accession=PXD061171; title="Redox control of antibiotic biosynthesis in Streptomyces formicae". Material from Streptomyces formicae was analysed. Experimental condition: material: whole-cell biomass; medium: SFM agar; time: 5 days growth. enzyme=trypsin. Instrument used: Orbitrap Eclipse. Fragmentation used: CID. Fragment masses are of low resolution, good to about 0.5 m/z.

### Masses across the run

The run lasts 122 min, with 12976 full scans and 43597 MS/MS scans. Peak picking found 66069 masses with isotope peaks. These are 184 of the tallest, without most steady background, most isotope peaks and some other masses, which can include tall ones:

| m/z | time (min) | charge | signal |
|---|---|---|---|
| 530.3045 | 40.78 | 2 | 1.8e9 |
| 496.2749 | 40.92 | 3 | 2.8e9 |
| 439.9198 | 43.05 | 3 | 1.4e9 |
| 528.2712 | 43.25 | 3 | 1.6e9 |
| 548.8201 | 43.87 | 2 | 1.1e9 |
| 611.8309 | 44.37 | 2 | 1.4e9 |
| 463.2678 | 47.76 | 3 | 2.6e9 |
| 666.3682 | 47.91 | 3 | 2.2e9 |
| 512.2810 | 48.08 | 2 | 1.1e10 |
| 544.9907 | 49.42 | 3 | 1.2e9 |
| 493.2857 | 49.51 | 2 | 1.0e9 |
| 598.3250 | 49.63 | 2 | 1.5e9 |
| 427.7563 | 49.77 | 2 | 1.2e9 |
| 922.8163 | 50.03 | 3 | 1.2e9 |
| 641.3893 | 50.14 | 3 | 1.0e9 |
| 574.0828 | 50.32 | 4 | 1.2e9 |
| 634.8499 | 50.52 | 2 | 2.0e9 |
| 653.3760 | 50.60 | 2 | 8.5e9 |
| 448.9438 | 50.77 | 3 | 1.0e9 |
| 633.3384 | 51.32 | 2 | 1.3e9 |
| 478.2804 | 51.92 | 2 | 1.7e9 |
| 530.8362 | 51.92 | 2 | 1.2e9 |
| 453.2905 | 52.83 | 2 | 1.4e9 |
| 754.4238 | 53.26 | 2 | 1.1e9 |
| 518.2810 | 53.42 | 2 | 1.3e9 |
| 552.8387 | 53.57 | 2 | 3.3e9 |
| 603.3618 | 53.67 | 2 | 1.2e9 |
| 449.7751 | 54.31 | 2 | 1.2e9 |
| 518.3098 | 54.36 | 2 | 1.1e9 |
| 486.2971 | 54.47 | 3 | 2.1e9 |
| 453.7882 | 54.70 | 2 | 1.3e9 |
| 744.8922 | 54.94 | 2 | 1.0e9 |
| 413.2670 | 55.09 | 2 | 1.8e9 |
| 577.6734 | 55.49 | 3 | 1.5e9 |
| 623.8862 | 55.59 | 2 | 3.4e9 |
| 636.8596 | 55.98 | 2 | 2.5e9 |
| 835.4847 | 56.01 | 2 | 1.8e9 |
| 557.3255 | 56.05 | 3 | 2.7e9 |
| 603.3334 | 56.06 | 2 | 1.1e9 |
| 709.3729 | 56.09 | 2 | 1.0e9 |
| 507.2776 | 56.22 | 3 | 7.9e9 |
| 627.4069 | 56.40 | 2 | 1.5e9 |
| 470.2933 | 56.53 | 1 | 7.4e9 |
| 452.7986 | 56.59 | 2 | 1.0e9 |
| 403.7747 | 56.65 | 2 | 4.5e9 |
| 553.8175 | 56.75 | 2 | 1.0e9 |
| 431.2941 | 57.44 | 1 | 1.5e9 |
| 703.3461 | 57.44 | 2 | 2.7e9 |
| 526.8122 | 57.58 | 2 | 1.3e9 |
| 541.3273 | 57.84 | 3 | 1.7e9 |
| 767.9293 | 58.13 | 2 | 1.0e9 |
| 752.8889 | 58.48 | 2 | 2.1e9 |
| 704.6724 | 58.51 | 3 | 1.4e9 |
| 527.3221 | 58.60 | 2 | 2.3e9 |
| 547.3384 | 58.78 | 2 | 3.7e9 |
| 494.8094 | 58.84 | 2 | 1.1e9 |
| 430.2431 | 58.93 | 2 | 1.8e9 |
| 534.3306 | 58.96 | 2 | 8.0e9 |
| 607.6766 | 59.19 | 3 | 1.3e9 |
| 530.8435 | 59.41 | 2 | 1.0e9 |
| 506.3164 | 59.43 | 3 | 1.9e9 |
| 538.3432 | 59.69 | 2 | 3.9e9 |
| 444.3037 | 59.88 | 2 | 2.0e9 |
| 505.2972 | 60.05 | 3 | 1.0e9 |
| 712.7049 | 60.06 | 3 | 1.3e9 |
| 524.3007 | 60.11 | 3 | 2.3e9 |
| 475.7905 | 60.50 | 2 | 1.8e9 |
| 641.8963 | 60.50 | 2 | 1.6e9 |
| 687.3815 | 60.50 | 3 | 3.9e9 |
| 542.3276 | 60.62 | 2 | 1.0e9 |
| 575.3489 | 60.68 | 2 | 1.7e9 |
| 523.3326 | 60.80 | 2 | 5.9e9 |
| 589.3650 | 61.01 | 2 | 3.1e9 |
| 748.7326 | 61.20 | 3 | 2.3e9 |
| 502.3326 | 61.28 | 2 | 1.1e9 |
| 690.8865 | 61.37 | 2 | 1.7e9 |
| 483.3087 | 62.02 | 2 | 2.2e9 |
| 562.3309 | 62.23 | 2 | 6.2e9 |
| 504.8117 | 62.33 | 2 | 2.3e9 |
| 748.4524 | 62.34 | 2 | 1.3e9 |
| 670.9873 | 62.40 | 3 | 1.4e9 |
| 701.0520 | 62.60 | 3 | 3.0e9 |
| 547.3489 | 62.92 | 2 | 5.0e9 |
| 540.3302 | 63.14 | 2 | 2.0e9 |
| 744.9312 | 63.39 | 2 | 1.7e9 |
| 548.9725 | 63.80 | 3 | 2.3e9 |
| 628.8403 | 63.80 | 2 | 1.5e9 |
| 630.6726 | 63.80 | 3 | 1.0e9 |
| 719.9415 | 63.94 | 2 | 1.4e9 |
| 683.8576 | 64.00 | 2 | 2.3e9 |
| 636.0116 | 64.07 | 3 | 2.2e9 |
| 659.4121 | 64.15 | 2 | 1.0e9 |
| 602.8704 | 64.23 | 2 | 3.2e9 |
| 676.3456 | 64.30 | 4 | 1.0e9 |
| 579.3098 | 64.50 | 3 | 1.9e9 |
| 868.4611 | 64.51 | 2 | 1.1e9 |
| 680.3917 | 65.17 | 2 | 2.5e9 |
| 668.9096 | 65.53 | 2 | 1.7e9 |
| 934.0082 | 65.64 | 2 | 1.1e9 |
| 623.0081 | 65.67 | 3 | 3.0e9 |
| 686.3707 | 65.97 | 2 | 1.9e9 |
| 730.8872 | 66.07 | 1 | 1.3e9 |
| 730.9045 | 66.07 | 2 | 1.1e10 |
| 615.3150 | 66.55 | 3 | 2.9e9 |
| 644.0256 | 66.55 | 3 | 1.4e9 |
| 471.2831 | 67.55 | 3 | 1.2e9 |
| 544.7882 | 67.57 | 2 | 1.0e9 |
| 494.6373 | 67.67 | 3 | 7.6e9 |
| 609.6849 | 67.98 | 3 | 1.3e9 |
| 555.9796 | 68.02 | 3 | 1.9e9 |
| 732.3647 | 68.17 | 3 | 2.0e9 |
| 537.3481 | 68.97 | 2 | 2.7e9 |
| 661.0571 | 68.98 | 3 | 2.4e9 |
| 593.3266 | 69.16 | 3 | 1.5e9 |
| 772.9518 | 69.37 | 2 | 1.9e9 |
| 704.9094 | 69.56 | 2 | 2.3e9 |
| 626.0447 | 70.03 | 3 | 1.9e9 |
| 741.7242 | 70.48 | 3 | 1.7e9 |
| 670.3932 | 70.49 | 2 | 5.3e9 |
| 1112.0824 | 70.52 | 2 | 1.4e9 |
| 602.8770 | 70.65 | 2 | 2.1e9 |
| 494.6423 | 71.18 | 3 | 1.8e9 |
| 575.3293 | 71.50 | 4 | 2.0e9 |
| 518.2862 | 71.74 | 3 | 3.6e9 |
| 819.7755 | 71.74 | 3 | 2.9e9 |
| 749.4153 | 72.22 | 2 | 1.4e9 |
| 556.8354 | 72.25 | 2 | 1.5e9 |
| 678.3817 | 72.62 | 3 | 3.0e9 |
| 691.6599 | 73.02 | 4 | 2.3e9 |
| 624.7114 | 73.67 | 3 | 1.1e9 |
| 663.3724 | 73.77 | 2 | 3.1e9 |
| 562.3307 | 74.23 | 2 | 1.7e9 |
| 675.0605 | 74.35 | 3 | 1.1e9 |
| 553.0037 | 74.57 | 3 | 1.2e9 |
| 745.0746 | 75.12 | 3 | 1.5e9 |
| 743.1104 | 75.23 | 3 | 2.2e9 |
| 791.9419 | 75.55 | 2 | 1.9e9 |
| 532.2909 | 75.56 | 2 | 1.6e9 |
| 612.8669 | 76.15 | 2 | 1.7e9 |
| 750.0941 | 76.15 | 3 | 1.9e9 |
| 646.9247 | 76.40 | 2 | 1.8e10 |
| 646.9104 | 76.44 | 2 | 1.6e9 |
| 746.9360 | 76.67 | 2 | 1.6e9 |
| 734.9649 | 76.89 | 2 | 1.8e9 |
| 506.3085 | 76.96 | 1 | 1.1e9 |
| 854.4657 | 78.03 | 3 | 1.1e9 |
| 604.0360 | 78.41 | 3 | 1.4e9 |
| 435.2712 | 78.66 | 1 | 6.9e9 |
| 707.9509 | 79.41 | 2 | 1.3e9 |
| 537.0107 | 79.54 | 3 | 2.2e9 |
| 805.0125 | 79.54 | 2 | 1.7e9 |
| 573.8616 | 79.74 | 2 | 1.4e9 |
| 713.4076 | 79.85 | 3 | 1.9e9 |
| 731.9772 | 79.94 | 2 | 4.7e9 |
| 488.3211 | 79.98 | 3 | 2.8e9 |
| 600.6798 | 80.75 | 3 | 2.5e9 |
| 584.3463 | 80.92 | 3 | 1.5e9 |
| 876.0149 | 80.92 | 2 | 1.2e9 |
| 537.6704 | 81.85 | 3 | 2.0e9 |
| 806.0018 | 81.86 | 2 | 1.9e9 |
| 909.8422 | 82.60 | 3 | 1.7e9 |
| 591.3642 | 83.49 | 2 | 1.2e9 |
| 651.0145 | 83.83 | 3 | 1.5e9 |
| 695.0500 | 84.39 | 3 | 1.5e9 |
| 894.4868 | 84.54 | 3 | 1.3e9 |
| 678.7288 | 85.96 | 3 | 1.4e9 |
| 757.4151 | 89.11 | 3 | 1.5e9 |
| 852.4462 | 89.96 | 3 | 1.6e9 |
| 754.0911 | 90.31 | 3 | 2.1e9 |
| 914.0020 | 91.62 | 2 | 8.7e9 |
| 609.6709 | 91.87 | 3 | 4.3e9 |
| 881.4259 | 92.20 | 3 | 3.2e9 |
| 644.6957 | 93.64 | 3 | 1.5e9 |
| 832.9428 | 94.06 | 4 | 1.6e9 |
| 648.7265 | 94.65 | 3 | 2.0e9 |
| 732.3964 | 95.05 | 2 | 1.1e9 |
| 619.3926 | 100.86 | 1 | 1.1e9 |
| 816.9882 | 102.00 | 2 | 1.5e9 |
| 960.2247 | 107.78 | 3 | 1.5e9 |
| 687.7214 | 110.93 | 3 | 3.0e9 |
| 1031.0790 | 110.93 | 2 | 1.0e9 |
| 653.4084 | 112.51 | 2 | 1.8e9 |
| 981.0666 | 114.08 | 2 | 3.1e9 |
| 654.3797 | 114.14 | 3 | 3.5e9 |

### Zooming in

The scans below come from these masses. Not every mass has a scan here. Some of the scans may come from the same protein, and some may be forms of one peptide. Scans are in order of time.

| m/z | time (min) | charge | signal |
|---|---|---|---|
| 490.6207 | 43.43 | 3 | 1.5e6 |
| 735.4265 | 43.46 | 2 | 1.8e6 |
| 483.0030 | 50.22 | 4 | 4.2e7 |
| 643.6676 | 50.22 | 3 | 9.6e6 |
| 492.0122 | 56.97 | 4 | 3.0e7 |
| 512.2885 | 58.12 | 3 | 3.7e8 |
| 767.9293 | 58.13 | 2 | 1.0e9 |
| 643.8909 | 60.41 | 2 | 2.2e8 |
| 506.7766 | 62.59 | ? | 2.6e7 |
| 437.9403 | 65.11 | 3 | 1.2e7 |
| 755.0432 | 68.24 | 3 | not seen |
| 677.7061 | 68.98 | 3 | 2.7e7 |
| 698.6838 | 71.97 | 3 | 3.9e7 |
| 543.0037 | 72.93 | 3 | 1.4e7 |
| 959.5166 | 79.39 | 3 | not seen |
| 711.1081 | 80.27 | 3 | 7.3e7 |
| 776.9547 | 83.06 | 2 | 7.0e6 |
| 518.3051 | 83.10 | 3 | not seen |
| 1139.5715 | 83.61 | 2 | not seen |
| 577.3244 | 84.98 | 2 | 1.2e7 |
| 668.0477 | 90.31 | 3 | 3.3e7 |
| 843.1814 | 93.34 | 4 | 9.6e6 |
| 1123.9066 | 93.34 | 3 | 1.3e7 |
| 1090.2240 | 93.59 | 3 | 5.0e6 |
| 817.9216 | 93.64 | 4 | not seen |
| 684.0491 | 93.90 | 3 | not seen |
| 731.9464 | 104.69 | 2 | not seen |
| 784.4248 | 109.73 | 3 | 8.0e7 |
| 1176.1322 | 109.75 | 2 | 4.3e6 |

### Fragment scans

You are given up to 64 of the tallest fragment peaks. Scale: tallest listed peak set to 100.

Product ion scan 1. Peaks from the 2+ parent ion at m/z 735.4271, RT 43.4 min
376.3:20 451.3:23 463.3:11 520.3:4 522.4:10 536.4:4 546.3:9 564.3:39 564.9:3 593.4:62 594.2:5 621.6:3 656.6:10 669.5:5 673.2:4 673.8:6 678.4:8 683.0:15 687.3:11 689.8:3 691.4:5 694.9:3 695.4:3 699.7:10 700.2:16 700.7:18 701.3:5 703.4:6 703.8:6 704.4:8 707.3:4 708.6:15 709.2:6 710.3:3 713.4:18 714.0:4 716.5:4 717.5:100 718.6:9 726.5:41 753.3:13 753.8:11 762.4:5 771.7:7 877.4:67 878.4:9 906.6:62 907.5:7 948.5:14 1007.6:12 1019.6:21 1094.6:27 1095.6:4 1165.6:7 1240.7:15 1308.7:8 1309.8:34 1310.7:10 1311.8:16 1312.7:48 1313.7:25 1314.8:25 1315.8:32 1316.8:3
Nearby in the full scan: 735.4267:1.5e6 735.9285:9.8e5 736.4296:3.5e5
Proposed peptides:
  [TMTpro]-ASTPTDAAK[TMTpro]	high, 99%
From: Exodeoxyribonuclease 7 large subunit (xseA, A0A291QFH6)
Annotation: b6 877.4; y6 906.6; y3 593.4; parent-H2O²⁺ 726.5; b3 564.3; y8 1094.6; y1 451.3; b8 1019.6; b1 376.3; y4 708.6; b7 948.5; y7 1007.6; b2 463.3; y2 522.4; b3-H2O 546.3; b6+i 878.4; y6+i 907.5; b5 762.4; y3+i 594.2; y4-NH3 691.4; a3 536.4; y8+i 1095.6

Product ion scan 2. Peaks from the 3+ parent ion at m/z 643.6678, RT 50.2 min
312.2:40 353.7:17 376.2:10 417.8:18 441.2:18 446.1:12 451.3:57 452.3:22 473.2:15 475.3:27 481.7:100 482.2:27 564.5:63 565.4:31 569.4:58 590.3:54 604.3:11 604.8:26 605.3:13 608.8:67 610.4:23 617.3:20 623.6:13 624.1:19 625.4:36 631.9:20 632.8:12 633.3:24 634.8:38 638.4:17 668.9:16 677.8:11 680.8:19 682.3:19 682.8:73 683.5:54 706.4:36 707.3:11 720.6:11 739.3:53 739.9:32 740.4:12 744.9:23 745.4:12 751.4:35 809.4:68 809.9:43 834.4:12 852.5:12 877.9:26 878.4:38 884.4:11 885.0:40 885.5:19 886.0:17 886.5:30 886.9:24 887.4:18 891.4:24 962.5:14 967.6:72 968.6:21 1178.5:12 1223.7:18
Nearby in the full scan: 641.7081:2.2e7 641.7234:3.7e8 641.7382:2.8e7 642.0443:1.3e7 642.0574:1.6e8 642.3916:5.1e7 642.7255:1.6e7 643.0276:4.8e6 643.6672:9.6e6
Proposed peptides:
  [TMTpro]-GLYITDAGQHQEHR	high, 99%
From: Iron-sulfur cluster assembly protein SufD (KY5_1845c, A0A291Q5V2)
Annotation: y8²⁺ 481.7; b6 967.6; b12²⁺ 809.4; y4 569.4; y2 312.2; b13²⁺ 878.4; y5 706.4; b4 751.4; b2 475.3; y7 891.4; a3 610.4; b11²⁺ 744.9; b6+i 968.6; b10²⁺ 680.8; b9 1223.7; y3 441.2; b3 638.4; y5²⁺ 353.7; y8 962.5; y10 1178.5; b5 852.5; y7²⁺ 446.1; y6 834.4; y5+i 707.3

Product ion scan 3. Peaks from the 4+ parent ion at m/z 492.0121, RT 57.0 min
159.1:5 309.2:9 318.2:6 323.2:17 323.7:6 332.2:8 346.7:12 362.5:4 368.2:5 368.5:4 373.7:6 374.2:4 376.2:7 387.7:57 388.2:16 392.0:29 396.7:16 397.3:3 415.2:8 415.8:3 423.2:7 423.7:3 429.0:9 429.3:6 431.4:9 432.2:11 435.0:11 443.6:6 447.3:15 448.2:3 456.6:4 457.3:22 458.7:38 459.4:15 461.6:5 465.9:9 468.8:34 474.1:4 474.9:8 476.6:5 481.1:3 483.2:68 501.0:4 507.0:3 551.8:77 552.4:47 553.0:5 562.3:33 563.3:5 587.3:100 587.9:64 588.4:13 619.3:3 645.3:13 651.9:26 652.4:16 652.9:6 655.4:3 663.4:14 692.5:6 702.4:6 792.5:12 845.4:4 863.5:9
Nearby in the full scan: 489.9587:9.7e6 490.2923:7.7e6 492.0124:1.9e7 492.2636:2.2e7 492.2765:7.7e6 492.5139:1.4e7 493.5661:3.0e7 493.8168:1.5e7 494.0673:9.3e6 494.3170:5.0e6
Proposed peptides:
  [TMTpro]-AADTEAWSHPHVALR	high, 99%
From: Transcriptional regulator, PadR family (KY5_0933, A0A291Q2H7)
Annotation: y10²⁺ 587.3; y9²⁺ 551.8; y8²⁺ 458.7; y12³⁺ 468.8; b3 562.3; y10³⁺ 392.0; y11²⁺ 651.9; b5²⁺ 396.7; b2 447.3; b4 663.4; b4-H2O 645.3; b5 792.5; y11³⁺ 435.0; b6²⁺ 432.2; b6 863.5; y7²⁺ 415.2; b4²⁺ 332.2; b1 376.2; y12²⁺ 702.4; y6 692.5; b2-H2O 429.3; imm. W 159.1; b3+i 563.3; b2+i 448.2

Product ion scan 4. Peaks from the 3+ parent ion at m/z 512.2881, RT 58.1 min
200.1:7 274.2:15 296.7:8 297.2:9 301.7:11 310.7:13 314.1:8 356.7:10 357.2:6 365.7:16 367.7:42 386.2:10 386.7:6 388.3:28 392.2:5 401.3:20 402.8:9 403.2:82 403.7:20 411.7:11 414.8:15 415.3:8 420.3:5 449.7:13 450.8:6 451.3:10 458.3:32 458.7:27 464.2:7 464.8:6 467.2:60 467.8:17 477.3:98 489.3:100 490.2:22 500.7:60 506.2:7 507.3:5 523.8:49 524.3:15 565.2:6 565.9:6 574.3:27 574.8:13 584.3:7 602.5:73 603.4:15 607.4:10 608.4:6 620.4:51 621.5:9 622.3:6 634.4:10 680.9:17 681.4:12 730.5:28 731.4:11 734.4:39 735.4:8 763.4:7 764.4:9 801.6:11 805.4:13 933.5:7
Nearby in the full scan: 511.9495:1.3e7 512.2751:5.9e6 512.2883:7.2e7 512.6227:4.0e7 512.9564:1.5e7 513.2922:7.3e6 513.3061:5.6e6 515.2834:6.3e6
Proposed peptides:
  [TMTpro]-DSINAQLTNVR	high, 99%
From: Putative cellulose-binding protein (KY5_5514c, A0A291QFZ4)
Annotation: y4 489.3; b5²⁺ 403.2; y5 602.5; b6²⁺ 467.2; b3 620.4; b7²⁺ 523.8; b4 734.4; y8²⁺ 458.3; y6 730.5; y3 388.3; b8²⁺ 574.3; y4+i 490.2; y7²⁺ 401.3; b10²⁺ 680.9; y6²⁺ 365.7; y5+i 603.4; y2 274.2; b5 805.4; y5²⁺ 301.7; y6+i 731.4; y7 801.6; y6-H2O²⁺ 356.7; b3+i 621.5; b4+i 735.4; b6 933.5; y5-H2O 584.3; b1 420.3

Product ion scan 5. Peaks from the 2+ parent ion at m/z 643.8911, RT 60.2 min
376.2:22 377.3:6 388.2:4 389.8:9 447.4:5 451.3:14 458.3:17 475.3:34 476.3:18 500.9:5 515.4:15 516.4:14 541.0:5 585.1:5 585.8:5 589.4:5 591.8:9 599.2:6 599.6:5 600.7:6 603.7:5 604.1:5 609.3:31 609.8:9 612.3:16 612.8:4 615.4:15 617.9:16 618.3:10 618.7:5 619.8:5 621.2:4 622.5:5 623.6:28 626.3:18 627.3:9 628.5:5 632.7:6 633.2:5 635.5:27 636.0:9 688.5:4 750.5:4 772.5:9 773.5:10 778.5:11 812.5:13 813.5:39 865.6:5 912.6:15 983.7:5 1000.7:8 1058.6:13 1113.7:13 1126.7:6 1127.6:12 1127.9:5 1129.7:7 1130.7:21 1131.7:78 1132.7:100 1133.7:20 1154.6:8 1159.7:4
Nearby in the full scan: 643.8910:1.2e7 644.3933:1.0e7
Proposed peptides:
  [TMTpro]-AVPAEQVLR	fairly high, 90%
From: Butyryl-CoA dehydrogenase (KY5_5837, A0A291QHD7)
Annotation: b2 475.3; b1 376.2; y4 515.4; y7 812.5; b5 772.5; b1+i 377.3

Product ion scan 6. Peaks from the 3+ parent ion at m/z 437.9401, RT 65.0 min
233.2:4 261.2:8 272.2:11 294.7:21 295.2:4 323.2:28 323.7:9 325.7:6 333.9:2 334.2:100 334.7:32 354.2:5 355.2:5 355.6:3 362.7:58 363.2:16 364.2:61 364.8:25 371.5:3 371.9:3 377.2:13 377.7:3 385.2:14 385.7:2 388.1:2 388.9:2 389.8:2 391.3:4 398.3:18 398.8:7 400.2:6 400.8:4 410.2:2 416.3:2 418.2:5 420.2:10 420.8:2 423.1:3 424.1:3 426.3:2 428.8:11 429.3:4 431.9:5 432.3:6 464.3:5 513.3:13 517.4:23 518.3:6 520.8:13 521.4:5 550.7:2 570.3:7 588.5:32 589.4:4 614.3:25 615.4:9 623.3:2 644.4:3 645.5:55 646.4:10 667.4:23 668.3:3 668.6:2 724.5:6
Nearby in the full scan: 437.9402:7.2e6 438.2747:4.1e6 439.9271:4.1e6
Proposed peptides:
  [TMTpro]-LVAGPGQLPR	high, 99%
From: Butyryl-CoA dehydrogenase (KY5_5837, A0A291QHD7)
Annotation: y6²⁺ 334.2; y7²⁺ 362.7; b4 645.5; b3 588.5; b2 517.4; y6 667.4; b3²⁺ 294.7; y8²⁺ 398.3; y3 385.2; b8²⁺ 520.8; y4 513.3; y2 272.2; b4+i 646.4; y5 570.3; b2+i 518.3; b1 418.2; b3+i 589.4; y6+i 668.3

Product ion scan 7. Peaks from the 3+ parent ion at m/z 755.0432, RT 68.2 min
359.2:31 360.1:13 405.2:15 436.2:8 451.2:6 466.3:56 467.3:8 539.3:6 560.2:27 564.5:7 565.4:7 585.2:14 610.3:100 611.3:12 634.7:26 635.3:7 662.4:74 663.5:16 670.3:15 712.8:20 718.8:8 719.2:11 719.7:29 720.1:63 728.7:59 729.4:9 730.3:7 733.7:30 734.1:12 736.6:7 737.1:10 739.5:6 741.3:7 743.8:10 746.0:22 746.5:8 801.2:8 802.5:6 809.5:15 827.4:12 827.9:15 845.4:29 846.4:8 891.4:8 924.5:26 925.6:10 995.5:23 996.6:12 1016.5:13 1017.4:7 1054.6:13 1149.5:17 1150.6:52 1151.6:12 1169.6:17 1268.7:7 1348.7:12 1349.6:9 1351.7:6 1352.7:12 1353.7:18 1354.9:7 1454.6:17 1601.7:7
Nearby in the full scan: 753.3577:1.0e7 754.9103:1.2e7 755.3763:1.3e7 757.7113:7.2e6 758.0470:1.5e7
Proposed peptides:
  [TMTpro]-M[Oxidation]SAPPSYDVADFPVPHGR	high, 99%
From: Iron-sulfur cluster assembly protein SufD (KY5_1845c, A0A291Q5V2)
Annotation: b3 610.3; y6 662.4; y4 466.3; y8 924.5; b9²⁺ 634.7; y9 995.5; b11 1454.6; b8 1169.6; y6+i 663.5; b10²⁺ 670.3; y7 809.5; y7²⁺ 405.2; b7 1054.6; b16²⁺ 1016.5; y15²⁺ 827.4; y9+i 996.6; b3+i 611.3; y8+i 925.6; b6 891.4; y4+i 467.3; b11-H2O²⁺ 718.8; b9 1268.7; b12 1601.7; b2 539.3

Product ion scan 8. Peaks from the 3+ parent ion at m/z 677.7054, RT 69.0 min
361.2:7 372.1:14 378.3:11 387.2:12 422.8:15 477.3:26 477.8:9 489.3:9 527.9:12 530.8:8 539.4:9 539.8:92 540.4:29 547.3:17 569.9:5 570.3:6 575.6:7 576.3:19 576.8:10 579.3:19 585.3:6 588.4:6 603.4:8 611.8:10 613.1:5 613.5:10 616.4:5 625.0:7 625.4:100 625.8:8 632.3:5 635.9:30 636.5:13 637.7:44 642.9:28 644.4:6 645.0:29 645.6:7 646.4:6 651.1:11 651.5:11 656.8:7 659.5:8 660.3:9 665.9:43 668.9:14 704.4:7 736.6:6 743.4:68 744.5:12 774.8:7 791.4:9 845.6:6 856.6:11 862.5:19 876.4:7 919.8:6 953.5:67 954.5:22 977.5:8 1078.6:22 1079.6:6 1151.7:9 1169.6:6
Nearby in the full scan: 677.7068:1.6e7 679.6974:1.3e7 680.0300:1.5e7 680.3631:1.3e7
Proposed peptides:
  [TMTpro]-ALNTSADTPLPVGEVSR	high, 99%
From: Exodeoxyribonuclease 7 large subunit (xseA, A0A291QFH6)
Annotation: b8²⁺ 539.8; y7 743.4; y9 953.5; b10-H2O²⁺ 635.9; b10²⁺ 645.0; y9²⁺ 477.3; y9+i 954.5; b8 1078.6; b6 862.5; b9-H2O²⁺ 579.3; y5 547.3; y7+i 744.5; y10²⁺ 527.9; y8 856.6; y12-H2O²⁺ 611.8; b2 or b7²⁺ 489.3; y11-H2O 1151.7; b5 791.4; b8-H2O²⁺ 530.8; b3 603.4; b7 977.5; b4 704.4; a3 575.6; y3 361.2; b6-NH3 845.6; b9²⁺ 588.4; b8+i 1079.6; y11 1169.6

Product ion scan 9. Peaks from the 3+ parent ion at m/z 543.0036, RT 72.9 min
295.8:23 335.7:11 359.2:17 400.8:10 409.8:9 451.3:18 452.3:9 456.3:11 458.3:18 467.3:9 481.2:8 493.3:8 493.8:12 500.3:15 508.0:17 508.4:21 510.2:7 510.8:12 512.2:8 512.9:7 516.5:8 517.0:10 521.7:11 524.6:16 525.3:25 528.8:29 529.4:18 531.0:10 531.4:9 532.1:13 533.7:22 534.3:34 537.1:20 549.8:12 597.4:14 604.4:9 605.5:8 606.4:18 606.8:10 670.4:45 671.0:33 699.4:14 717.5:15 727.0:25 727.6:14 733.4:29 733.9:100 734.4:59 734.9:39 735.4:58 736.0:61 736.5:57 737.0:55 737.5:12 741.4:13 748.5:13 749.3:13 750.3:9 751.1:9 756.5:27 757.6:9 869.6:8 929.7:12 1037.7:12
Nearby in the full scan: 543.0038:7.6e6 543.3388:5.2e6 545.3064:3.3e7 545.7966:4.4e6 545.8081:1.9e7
Proposed peptides:
  [TMTpro]-ERPALGAVLQLR	high, 99%
From: Alpha-ketoglutarate-dependent taurine dioxygenase (KY5_0321c, A0A291Q0S8)
Annotation: b10²⁺ 670.4; y7 756.5; b11²⁺ 727.0; b2²⁺ 295.8; parent-H2O³⁺ 537.1; y4 529.4; b9²⁺ 606.4; b7²⁺ 500.3; y6 699.4; y11²⁺ or b9-H2O²⁺ 597.4; b4-NH3 741.4; y10 1037.7; b8²⁺ 549.8; y7+i 757.6; y8 869.6; y10-H2O²⁺ 510.2

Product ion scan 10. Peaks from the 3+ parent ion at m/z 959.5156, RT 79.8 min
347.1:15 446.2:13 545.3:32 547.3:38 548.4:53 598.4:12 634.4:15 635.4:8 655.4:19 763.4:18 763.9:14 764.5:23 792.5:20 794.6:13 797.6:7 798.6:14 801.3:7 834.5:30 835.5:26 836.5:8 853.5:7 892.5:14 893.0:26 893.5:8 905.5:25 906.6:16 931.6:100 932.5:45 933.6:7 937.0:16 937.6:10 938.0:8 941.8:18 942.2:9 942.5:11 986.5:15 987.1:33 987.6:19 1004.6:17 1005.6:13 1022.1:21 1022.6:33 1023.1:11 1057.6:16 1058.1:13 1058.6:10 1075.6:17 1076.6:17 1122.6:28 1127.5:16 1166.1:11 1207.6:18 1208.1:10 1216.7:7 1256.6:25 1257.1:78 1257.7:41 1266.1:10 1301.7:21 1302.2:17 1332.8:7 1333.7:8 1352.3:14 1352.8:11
Proposed peptides:
  [TMTpro]-AEAQNIPVGSTTAGSIAVAAESTVATR	fairly high, 90%
From: Iron-sulfur cluster assembly protein SufD (KY5_1845c, A0A291Q5V2)
Annotation: b6 931.6; a3 548.4; b6+i 932.5; y5 547.3; y8 834.5; b21²⁺ 1122.6; b24-H2O²⁺ 1256.6; y9 905.5; b25²⁺ 1301.7; b19²⁺ 1022.1; b14-H2O²⁺ 792.5; y7 763.4; y11 1075.6; y10 1004.6; b17²⁺ 937.0; b8 1127.5; y9+i 906.6; b18²⁺ or y10-H2O 986.5; y3 347.1; y6 634.4; b13-H2O²⁺ 763.9; b16-H2O²⁺ 892.5; y4 446.2; y17-H2O²⁺ 794.6; y10+i 1005.6; b20²⁺ 1058.1; y6+i 635.4; y14 1332.8

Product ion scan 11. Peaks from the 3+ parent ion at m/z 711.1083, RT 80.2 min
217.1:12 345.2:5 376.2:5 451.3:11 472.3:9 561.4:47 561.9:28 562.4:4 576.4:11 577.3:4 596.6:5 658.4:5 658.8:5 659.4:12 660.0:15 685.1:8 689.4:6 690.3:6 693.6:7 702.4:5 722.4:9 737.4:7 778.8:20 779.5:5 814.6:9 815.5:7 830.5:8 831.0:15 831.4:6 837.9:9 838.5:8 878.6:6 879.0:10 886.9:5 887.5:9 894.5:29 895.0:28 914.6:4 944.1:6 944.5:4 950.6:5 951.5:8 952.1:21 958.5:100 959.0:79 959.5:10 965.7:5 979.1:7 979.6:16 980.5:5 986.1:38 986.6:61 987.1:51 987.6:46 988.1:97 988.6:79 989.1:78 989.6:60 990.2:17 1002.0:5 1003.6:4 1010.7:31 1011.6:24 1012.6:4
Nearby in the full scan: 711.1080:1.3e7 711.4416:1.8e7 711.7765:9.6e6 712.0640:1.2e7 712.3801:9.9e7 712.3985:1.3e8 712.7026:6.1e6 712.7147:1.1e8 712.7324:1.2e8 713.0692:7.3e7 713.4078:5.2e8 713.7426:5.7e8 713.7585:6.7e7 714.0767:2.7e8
Proposed peptides:
  [TMTpro]-AAEIK[TMTpro]PVGVGELLAR	fairly high, 90%
From: Exodeoxyribonuclease 7 large subunit (xseA, A0A291QFH6)
Annotation: b5²⁺ 561.4; y10 1010.7; y10+i 1011.6; y12²⁺ 778.8; b7²⁺ 659.4; b3 576.4; b12²⁺ 887.5; y4 472.3; y11²⁺ 722.4; y8 814.6; b11²⁺ 830.5; b14²⁺ 979.1; b9²⁺ 737.4; b4 689.4; b1 376.2; y6 658.4; b3+i 577.3

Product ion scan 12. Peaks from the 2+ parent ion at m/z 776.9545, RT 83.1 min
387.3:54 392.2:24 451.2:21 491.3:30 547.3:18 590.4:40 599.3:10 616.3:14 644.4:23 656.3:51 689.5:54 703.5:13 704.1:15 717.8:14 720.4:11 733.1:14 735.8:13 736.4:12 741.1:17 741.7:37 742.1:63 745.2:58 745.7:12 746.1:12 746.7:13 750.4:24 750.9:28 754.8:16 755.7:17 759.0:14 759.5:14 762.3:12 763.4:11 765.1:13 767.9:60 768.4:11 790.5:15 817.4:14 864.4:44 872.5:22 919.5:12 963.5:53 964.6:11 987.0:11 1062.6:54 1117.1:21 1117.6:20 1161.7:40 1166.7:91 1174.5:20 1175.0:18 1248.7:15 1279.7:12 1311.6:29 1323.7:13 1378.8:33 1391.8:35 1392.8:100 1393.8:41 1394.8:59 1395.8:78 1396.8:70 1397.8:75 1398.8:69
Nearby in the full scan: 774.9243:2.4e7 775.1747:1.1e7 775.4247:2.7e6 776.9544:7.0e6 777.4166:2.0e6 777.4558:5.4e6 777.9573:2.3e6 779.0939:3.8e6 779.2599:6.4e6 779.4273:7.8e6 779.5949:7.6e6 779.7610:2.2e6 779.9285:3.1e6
Proposed peptides:
  [TMTpro]-SVVVTFGGDLVR	high, 99%
From: Iron-sulfur cluster assembly protein SufD (KY5_1845c, A0A291Q5V2)
Annotation: b9 1166.7; parent-H2O²⁺ 767.9; y10 1062.6; y3 387.3; b4 689.5; y9 963.5; y8 864.4; b3 590.4; y11 1161.7; b11 1378.8; b2 491.3; b1 392.2; b5 790.5; y6 616.3; b6-H2O 919.5; b10 1279.7; y7 763.4; y9+i 964.6; y6-NH3 599.3

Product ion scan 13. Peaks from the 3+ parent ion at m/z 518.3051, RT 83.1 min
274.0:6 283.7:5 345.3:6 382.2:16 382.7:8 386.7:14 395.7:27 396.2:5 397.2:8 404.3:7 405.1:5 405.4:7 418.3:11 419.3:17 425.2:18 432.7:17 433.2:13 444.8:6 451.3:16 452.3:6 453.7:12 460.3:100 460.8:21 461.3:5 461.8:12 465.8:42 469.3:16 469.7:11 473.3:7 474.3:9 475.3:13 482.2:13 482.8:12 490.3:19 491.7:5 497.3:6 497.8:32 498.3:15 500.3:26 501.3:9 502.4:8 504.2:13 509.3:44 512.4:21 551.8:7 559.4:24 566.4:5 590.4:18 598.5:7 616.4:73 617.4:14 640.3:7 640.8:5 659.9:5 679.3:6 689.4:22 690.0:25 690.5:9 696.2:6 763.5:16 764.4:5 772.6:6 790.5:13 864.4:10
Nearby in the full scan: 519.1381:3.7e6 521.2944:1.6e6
The same neutral mass as scan 12, in a different charge state and at about the same time. The peaks in common include that scan's b3, b4, b5, y6, y7 and y8.
Proposed peptides:
  [TMTpro]-SVVVTFGGDLVR	high, 99%
From: Iron-sulfur cluster assembly protein SufD (KY5_1845c, A0A291Q5V2)
Annotation: b6-H2O²⁺ 460.3; y6 616.4; b7²⁺ 497.8; b11²⁺ 690.0; y5 559.4; b4 689.4; parent-H2O³⁺ 512.4; b3 590.4; y8²⁺ 432.7; b6²⁺ 469.3; y7²⁺ 382.2; y7 763.5; y6+i 617.4; b5 790.5; y8 864.4; b5-H2O 772.6; y7+i 764.4

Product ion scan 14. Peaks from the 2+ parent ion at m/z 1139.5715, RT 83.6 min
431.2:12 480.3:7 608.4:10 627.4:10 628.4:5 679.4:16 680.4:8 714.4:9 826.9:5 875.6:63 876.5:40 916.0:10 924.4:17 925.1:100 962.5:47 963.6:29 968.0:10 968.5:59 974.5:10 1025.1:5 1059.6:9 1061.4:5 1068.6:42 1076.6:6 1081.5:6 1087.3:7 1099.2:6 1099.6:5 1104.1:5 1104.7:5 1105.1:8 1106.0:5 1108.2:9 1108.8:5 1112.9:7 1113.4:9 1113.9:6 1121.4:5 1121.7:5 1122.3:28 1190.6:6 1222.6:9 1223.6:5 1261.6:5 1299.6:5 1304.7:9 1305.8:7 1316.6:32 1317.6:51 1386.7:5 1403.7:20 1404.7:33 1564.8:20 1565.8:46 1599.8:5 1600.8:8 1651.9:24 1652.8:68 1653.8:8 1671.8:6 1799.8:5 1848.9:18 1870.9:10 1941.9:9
Proposed peptides:
  [Acetyl]-TSLSPVSPYDNLSPVAQAAYR	high, 99%
From: Gamma-glutamyl phosphate reductase (proA, A0A291Q8B3)
Annotation: b16-H2O 1652.8; y8 875.6; y9 962.5; y8+i 876.5; b12 1316.6; y9+i 963.6; y15 1651.9; b13 1403.7; y14 1564.8; y17²⁺ 924.4; y6 679.4; b4 431.2; b9 974.5; y5 608.4; y18²⁺ 968.0; b6 627.4; y12 1304.7; b7 714.4; y6+i 680.4; y4 480.3; y12+i 1305.8; b15 1599.8; b6+i 628.4; b13-NH3 1386.7; b12-NH3 1299.6

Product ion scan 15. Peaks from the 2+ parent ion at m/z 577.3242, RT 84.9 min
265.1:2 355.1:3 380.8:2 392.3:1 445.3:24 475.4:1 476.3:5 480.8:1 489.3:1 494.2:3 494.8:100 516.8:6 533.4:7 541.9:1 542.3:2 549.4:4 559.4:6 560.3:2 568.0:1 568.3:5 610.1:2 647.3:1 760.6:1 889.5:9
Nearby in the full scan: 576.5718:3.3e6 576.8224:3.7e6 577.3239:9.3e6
Proposed peptides:
  [TMTpro]-SPASLEVF	fairly high, 90%
From: Putative cytochrome P450 hydroxylase (KY5_2597, A0A291Q7Z9)
Annotation: b6 889.5; parent-H2O²⁺ 568.3; y2 265.1; b3-H2O 542.3; b3 560.3; b5 760.6; b1 392.3

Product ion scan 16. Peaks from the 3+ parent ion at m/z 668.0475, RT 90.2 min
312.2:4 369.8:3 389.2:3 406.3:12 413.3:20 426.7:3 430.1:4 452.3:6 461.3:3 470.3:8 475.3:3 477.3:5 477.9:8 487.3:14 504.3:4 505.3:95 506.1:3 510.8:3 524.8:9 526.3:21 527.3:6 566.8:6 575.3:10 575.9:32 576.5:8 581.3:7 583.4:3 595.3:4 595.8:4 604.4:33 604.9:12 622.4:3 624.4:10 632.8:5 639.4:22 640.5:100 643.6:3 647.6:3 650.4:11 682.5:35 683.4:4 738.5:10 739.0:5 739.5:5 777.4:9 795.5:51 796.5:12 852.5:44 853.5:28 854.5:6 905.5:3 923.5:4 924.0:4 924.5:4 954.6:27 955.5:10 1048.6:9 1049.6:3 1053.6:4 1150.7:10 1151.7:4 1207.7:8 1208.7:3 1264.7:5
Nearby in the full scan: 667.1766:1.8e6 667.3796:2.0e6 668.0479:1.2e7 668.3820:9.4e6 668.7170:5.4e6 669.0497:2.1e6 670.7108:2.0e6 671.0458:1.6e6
Proposed peptides:
  [TMTpro]-FETIGPVTDVLLTHR	high, 99%
From: Metallo-beta-lactamase superfamily hydrolase (KY5_7885c, A0A291QN49)
Annotation: b4 or b12²⁺ 795.5; b5 852.5; b10²⁺ or b3 682.5; y11²⁺ 604.4; y8 954.6; y5 639.4; y4 526.3; y3 413.3; y8+i 955.5; y6 738.5; b8²⁺ 575.3; y10 1150.7; b7 1048.6; b4-H2O 777.4; b7²⁺ 524.8; y8²⁺ 477.9; y11 1207.7; b2 581.3; b1 452.3; b9²⁺ 632.8; b11²⁺ 739.0; b9 1264.7; y2 312.2; y9 1053.6; y10+i 1151.7; y5-NH3 622.4; y6²⁺ 369.8; y11+i 1208.7; b7+i 1049.6; b14-H2O²⁺ 905.5

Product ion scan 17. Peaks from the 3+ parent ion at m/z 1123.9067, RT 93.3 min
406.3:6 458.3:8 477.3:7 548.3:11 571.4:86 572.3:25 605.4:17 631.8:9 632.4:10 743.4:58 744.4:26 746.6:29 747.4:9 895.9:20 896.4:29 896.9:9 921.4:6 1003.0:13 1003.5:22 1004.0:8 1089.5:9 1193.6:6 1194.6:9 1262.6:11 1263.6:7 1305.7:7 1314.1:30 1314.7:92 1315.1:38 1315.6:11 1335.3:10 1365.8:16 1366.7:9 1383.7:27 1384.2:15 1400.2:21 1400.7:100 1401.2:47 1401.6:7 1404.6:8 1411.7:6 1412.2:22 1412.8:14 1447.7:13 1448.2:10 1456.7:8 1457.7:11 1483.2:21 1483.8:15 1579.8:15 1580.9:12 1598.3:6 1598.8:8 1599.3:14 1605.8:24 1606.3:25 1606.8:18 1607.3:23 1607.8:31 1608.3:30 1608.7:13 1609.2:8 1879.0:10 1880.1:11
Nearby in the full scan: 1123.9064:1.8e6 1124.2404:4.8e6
Proposed peptides:
  [TMTpro]-TAAGPPPLAIGDVDLADNDRFTDGDLPWR	high, 99%
From: Putative cytochrome P450 hydroxylase (KY5_2597, A0A291Q7Z9)
Annotation: b23²⁺ 1314.7; y4 571.4; y6 743.4; y12²⁺ 746.6; y25²⁺ 1383.7; y6+i 744.4; y4+i 572.3; b25²⁺ 1400.2; y28²⁺ 1483.2; y15²⁺ 895.9; b4 605.4; b12 1365.8; b14 1579.8; y17²⁺ 1003.0; b14+i 1580.9; b3 548.3; b17+i 1880.1; y10 1262.6; b26-NH3²⁺ or b26-H2O²⁺ 1448.2; b17 1879.0; y10²⁺ 631.8; b12+i 1366.7; b26²⁺ 1456.7; y3 458.3; b28²⁺ 1598.8; b2 477.3; y10+i 1263.6; y26²⁺ 1411.7; b10 1193.6; b1 406.3

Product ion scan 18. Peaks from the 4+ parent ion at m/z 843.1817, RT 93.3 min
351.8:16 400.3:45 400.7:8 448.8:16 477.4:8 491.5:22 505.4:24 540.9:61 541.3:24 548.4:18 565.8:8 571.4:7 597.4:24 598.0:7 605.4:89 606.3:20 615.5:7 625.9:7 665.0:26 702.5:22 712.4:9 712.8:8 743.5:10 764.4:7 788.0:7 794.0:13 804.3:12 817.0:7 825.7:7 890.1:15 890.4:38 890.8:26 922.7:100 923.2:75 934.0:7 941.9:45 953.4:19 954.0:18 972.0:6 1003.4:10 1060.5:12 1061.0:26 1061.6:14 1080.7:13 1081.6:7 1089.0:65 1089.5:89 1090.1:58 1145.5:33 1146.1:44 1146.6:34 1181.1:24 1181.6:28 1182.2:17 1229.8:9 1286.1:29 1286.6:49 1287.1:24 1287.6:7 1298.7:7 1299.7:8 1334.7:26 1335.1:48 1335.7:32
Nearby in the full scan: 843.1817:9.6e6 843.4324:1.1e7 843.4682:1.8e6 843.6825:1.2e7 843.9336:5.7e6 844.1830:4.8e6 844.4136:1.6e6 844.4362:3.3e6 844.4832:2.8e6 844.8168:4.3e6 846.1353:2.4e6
Same neutral mass as scan 17, in a different charge state and at about the same time. The peaks in common include scan 17's b2, b3, b4, y4, y6 and y17²⁺.
Proposed peptides:
  [TMTpro]-TAAGPPPLAIGDVDLADNDRFTDGDLPWR	high, 99%
From: Putative cytochrome P450 hydroxylase (KY5_2597, A0A291Q7Z9)
Annotation: y25³⁺ 922.7; b4 605.4; y19²⁺ 1089.5; y23²⁺ 1286.6; y24²⁺ 1335.1; y26³⁺ 941.9; y24³⁺ 890.4; y20²⁺ 1145.5; y21²⁺ 1181.6; b8²⁺ 505.4; b5 702.5; b4+i 606.3; y16²⁺ 953.4; b3 548.4; b9 1080.7; y18²⁺ 1060.5; y6 743.5; y17²⁺ 1003.4; b2 477.4; y22³⁺ 825.7; y21³⁺ 788.0; y20³⁺ 764.4; b11²⁺ 625.9; b9+i 1081.6; y4 571.4

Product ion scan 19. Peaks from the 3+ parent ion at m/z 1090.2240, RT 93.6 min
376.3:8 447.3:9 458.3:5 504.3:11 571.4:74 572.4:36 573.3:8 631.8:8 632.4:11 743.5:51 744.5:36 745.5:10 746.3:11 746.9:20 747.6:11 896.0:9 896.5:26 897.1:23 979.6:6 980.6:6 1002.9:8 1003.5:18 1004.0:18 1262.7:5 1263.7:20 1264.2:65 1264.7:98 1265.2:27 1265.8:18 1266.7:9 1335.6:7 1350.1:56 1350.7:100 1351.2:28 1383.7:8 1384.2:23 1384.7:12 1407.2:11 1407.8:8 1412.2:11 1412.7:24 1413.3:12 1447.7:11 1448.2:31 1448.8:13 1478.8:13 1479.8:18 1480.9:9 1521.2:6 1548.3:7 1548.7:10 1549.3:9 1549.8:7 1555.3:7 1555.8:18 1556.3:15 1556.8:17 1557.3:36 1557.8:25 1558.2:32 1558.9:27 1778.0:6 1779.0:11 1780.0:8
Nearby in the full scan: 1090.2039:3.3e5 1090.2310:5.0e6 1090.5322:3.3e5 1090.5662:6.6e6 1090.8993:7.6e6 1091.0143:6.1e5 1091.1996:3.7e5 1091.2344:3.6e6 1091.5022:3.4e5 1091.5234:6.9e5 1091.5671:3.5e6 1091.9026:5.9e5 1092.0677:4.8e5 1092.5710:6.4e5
Compared with scan 18, this peptide measures about 101.05 Da lighter. Recurring here: scan 18's y4, y6 and y17²⁺. Shifted by that mass: scan 18's b2 to 376.3 (b1 here), b3 to 447.3 (b2 here), b4 to 504.3 (b3 here), b9 to 979.6 (b8 here).
Proposed peptides:
  [TMTpro]-AAGPPPLAIGDVDLADNDRFTDGDLPWR	fairly high, 90%
From: Putative cytochrome P450 hydroxylase (KY5_2597, A0A291Q7Z9)
Annotation: b11 1264.7; y4 571.4; b24²⁺ 1350.1; y6 743.5; y4+i 572.4; b22²⁺ 1263.7; b18²⁺ 1004.0; b13 1478.8; b3 504.3; y12²⁺ 746.3; y15²⁺ 896.0; b2 447.3; b1 376.3; y25²⁺ 1383.7; y10²⁺ 631.8; y17²⁺ 1002.9; b8 979.6; b16 1778.0; y10 1262.7; y3 458.3

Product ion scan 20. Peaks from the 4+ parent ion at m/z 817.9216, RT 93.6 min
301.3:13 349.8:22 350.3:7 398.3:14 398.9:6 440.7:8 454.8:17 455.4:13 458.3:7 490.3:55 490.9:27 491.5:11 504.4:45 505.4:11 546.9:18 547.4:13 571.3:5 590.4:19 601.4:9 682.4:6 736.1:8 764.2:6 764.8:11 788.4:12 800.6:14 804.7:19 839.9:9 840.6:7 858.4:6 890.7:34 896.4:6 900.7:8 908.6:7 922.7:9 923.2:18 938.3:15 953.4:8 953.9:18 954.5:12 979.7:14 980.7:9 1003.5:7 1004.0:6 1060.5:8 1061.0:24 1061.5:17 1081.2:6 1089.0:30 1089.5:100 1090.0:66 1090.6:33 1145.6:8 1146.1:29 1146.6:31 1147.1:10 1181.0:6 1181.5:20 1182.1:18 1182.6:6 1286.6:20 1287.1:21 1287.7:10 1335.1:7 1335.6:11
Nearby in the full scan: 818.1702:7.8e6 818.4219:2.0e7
Same neutral mass as scan 19, in a different charge state and at about the same time. The peaks in common include scan 19's b3, b8, b18²⁺, y3, y4 and y15²⁺.
Proposed peptides:
  [TMTpro]-AAGPPPLAIGDVDLADNDRFTDGDLPWR	fairly high, 90%
From: Putative cytochrome P450 hydroxylase (KY5_2597, A0A291Q7Z9)
Annotation: b8²⁺ 490.3; b3 504.4; b20-H2O²⁺ 1146.6; y19²⁺ 1089.0; y21²⁺ 1181.5; y16²⁺ 953.9; b8 979.7; b3+i 505.4; y25³⁺ 922.7; b8+i 980.7; b4 601.4; y18²⁺ 1060.5; y20²⁺ 1145.6; b7 908.6; y24²⁺ 1335.1; y3 458.3; y20³⁺ 764.2; b18²⁺ 1004.0; b12²⁺ 682.4; y15²⁺ 896.4; y7 858.4; y4 571.3

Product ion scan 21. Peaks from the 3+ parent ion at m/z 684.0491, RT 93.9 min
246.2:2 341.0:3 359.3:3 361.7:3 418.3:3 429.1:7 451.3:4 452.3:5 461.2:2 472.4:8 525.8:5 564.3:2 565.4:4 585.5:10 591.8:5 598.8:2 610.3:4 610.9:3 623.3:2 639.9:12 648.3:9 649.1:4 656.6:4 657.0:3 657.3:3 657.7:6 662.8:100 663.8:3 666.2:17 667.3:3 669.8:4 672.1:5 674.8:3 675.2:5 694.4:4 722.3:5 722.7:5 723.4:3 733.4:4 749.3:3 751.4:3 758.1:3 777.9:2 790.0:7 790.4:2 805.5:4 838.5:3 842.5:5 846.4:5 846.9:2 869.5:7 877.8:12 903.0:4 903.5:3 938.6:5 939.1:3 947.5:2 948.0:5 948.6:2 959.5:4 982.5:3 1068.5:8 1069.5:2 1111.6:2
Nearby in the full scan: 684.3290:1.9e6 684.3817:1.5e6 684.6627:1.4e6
Proposed peptides:
  [TMTpro]-IFEGSTEIM[Oxidation]HLLIAR	high, 99%
From: Butyryl-CoA dehydrogenase (KY5_5837, A0A291QHD7)
Annotation: y5 585.5; y4 472.4; b7 1068.5; y7 869.5; b11²⁺ 790.0; b14²⁺ 938.6; b2 565.4; b3 694.4; b13²⁺ 903.0; b1 418.3; b4 751.4; y3 359.3; b5 838.5; y8 982.5; b7+i 1069.5; y9 1111.6; y2 246.2

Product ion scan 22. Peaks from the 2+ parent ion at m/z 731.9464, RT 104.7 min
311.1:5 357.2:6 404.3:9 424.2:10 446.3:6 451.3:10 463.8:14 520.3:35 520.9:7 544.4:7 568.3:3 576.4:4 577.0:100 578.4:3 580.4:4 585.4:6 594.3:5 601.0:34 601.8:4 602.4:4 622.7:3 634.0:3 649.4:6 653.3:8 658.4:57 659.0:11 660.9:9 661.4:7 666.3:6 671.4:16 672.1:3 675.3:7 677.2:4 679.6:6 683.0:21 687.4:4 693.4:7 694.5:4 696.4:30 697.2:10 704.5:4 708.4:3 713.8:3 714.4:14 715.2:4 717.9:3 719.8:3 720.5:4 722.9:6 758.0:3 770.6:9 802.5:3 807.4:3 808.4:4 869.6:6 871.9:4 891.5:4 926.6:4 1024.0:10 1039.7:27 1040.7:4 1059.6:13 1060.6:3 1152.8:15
Proposed peptides:
  [TMTpro]-VPLGVVGIIYE	high, 99%
From: Gamma-glutamyl phosphate reductase (proA, A0A291Q8B3)
Annotation: y4-NH3 520.3; b8 1039.7; b4 671.4; b9 1152.8; y10 1059.6; y3 424.2; b5 770.6; b1 404.3; b4-H2O 653.3; y6 693.4; y6-H2O 675.3; parent-H2O²⁺ 722.9; b6 869.6; y5 594.3; y2 311.1; b7 926.6; y6+i 694.5; b8+i 1040.7; y5-H2O 576.4; y10+i 1060.6

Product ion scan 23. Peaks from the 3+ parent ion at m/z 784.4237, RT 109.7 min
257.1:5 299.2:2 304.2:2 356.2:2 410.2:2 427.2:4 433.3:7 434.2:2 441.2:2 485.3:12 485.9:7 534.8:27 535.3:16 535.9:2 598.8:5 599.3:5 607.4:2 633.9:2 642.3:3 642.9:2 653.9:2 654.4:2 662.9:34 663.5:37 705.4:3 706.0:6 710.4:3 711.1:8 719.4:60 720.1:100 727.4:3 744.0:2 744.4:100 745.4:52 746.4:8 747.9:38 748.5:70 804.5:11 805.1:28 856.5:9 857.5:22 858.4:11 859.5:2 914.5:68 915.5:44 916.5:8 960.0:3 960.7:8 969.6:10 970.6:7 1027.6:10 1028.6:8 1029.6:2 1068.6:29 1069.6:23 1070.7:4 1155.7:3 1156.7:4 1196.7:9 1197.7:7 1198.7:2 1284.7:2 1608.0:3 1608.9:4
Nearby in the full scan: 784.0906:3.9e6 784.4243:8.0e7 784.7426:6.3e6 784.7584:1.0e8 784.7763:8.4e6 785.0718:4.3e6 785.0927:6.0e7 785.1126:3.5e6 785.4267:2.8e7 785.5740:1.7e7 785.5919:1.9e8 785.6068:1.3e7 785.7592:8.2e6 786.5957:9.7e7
Proposed peptides:
  [TMTpro]-GFFAELVQQIGLPDVEER	high, 99%
From: Iron-sulfur cluster assembly protein SufD (KY5_1845c, A0A291Q5V2)
Annotation: y6 744.4; y13²⁺ 748.5; y8 914.5; b10²⁺ 719.4; y6+i 745.4; y8+i 915.5; b11²⁺ 747.9; b9²⁺ 662.9; b7 1068.6; b7²⁺ 534.8; b7+i 1069.6; y7 857.5; b6²⁺ 485.3; y7+i 858.4; b6 969.6; y9 1027.6; b8 1196.7; b5 856.5; y3 433.3; b8+i 1197.7; b6+i 970.6; y10 1155.7; b12 1608.0; b15²⁺ 960.0; y11²⁺ 642.3; y2 304.2; b9-H2O²⁺ 653.9; y3+i 434.2

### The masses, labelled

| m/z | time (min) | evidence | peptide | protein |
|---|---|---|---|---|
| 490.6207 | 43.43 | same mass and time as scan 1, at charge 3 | [TMTpro]-ASTPTDAAK[TMTpro] | xseA |
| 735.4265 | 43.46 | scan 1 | [TMTpro]-ASTPTDAAK[TMTpro] | xseA |
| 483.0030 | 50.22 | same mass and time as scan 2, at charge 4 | [TMTpro]-GLYITDAGQHQEHR | Iron-sulfur cluster assembly protein SufD (A0A291Q5V2) |
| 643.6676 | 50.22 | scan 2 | [TMTpro]-GLYITDAGQHQEHR | Iron-sulfur cluster assembly protein SufD (A0A291Q5V2) |
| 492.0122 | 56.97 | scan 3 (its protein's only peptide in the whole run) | [TMTpro]-AADTEAWSHPHVALR | Transcriptional regulator, PadR family (A0A291Q2H7) (rests on one peptide) |
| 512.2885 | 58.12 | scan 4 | [TMTpro]-DSINAQLTNVR | Putative cellulose-binding protein (A0A291QFZ4) |
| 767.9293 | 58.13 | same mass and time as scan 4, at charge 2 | [TMTpro]-DSINAQLTNVR | Putative cellulose-binding protein (A0A291QFZ4) |
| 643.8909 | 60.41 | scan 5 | [TMTpro]-AVPAEQVLR | Butyryl-CoA dehydrogenase (A0A291QHD7) |
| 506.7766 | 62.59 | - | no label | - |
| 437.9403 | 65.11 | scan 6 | [TMTpro]-LVAGPGQLPR | Butyryl-CoA dehydrogenase (A0A291QHD7) |
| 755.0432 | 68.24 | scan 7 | [TMTpro]-M[Oxidation]SAPPSYDVADFPVPHGR | Iron-sulfur cluster assembly protein SufD (A0A291Q5V2) |
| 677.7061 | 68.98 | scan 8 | [TMTpro]-ALNTSADTPLPVGEVSR | xseA |
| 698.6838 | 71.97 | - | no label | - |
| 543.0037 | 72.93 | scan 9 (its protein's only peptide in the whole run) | [TMTpro]-ERPALGAVLQLR | Alpha-ketoglutarate-dependent taurine dioxygenase (A0A291Q0S8) (rests on one peptide) |
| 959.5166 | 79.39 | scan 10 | [TMTpro]-AEAQNIPVGSTTAGSIAVAAESTVATR | Iron-sulfur cluster assembly protein SufD (A0A291Q5V2) |
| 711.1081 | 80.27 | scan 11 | [TMTpro]-AAEIK[TMTpro]PVGVGELLAR | xseA |
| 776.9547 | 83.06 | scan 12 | [TMTpro]-SVVVTFGGDLVR | Iron-sulfur cluster assembly protein SufD (A0A291Q5V2) |
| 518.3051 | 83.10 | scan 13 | [TMTpro]-SVVVTFGGDLVR | Iron-sulfur cluster assembly protein SufD (A0A291Q5V2) |
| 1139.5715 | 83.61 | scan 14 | [Acetyl]-TSLSPVSPYDNLSPVAQAAYR | proA |
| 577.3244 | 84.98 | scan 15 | [TMTpro]-SPASLEVF | Putative cytochrome P450 hydroxylase (A0A291Q7Z9) |
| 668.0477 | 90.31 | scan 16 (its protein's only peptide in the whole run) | [TMTpro]-FETIGPVTDVLLTHR | Metallo-beta-lactamase superfamily hydrolase (A0A291QN49) (rests on one peptide) |
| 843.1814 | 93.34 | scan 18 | [TMTpro]-TAAGPPPLAIGDVDLADNDRFTDGDLPWR | Putative cytochrome P450 hydroxylase (A0A291Q7Z9) |
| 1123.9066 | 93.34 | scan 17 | [TMTpro]-TAAGPPPLAIGDVDLADNDRFTDGDLPWR | Putative cytochrome P450 hydroxylase (A0A291Q7Z9) |
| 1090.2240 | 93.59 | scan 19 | [TMTpro]-AAGPPPLAIGDVDLADNDRFTDGDLPWR | Putative cytochrome P450 hydroxylase (A0A291Q7Z9) |
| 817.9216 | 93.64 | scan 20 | [TMTpro]-AAGPPPLAIGDVDLADNDRFTDGDLPWR | Putative cytochrome P450 hydroxylase (A0A291Q7Z9) |
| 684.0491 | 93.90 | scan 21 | [TMTpro]-IFEGSTEIM[Oxidation]HLLIAR | Butyryl-CoA dehydrogenase (A0A291QHD7) |
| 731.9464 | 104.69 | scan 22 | [TMTpro]-VPLGVVGIIYE | proA |
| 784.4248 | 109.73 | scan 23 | [TMTpro]-GFFAELVQQIGLPDVEER | Iron-sulfur cluster assembly protein SufD (A0A291Q5V2) |
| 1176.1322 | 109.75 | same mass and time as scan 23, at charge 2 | [TMTpro]-GFFAELVQQIGLPDVEER | Iron-sulfur cluster assembly protein SufD (A0A291Q5V2) |

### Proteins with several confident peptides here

- Scans 1, 8 and 11: 3 peptides of Exodeoxyribonuclease 7 large subunit (xseA, A0A291QFH6). These scans cover residues 2-18, 102-116 and 256-264 of its 405 residues.
- Scans 2, 7, 10, 12, 13 and 23: 5 peptides of Iron-sulfur cluster assembly protein SufD (KY5_1845c, A0A291Q5V2). These scans cover residues 2-46, 211-222, 240-253 and 362-379 of its 393 residues.
- Scans 5, 6 and 21: 3 peptides of Butyryl-CoA dehydrogenase (KY5_5837, A0A291QHD7). These scans cover residues 411-419, 426-440 and 481-490 of its 649 residues.
- Scans 14 and 22: 2 peptides of Gamma-glutamyl phosphate reductase (proA, A0A291Q8B3). These scans cover residues 2-22 and 124-134 of its 430 residues.
- Scans 15, 17, 18, 19 and 20: 3 peptides of Putative cytochrome P450 hydroxylase (KY5_2597, A0A291Q7Z9). These scans cover residues 3-31 and 207-214 of its 424 residues.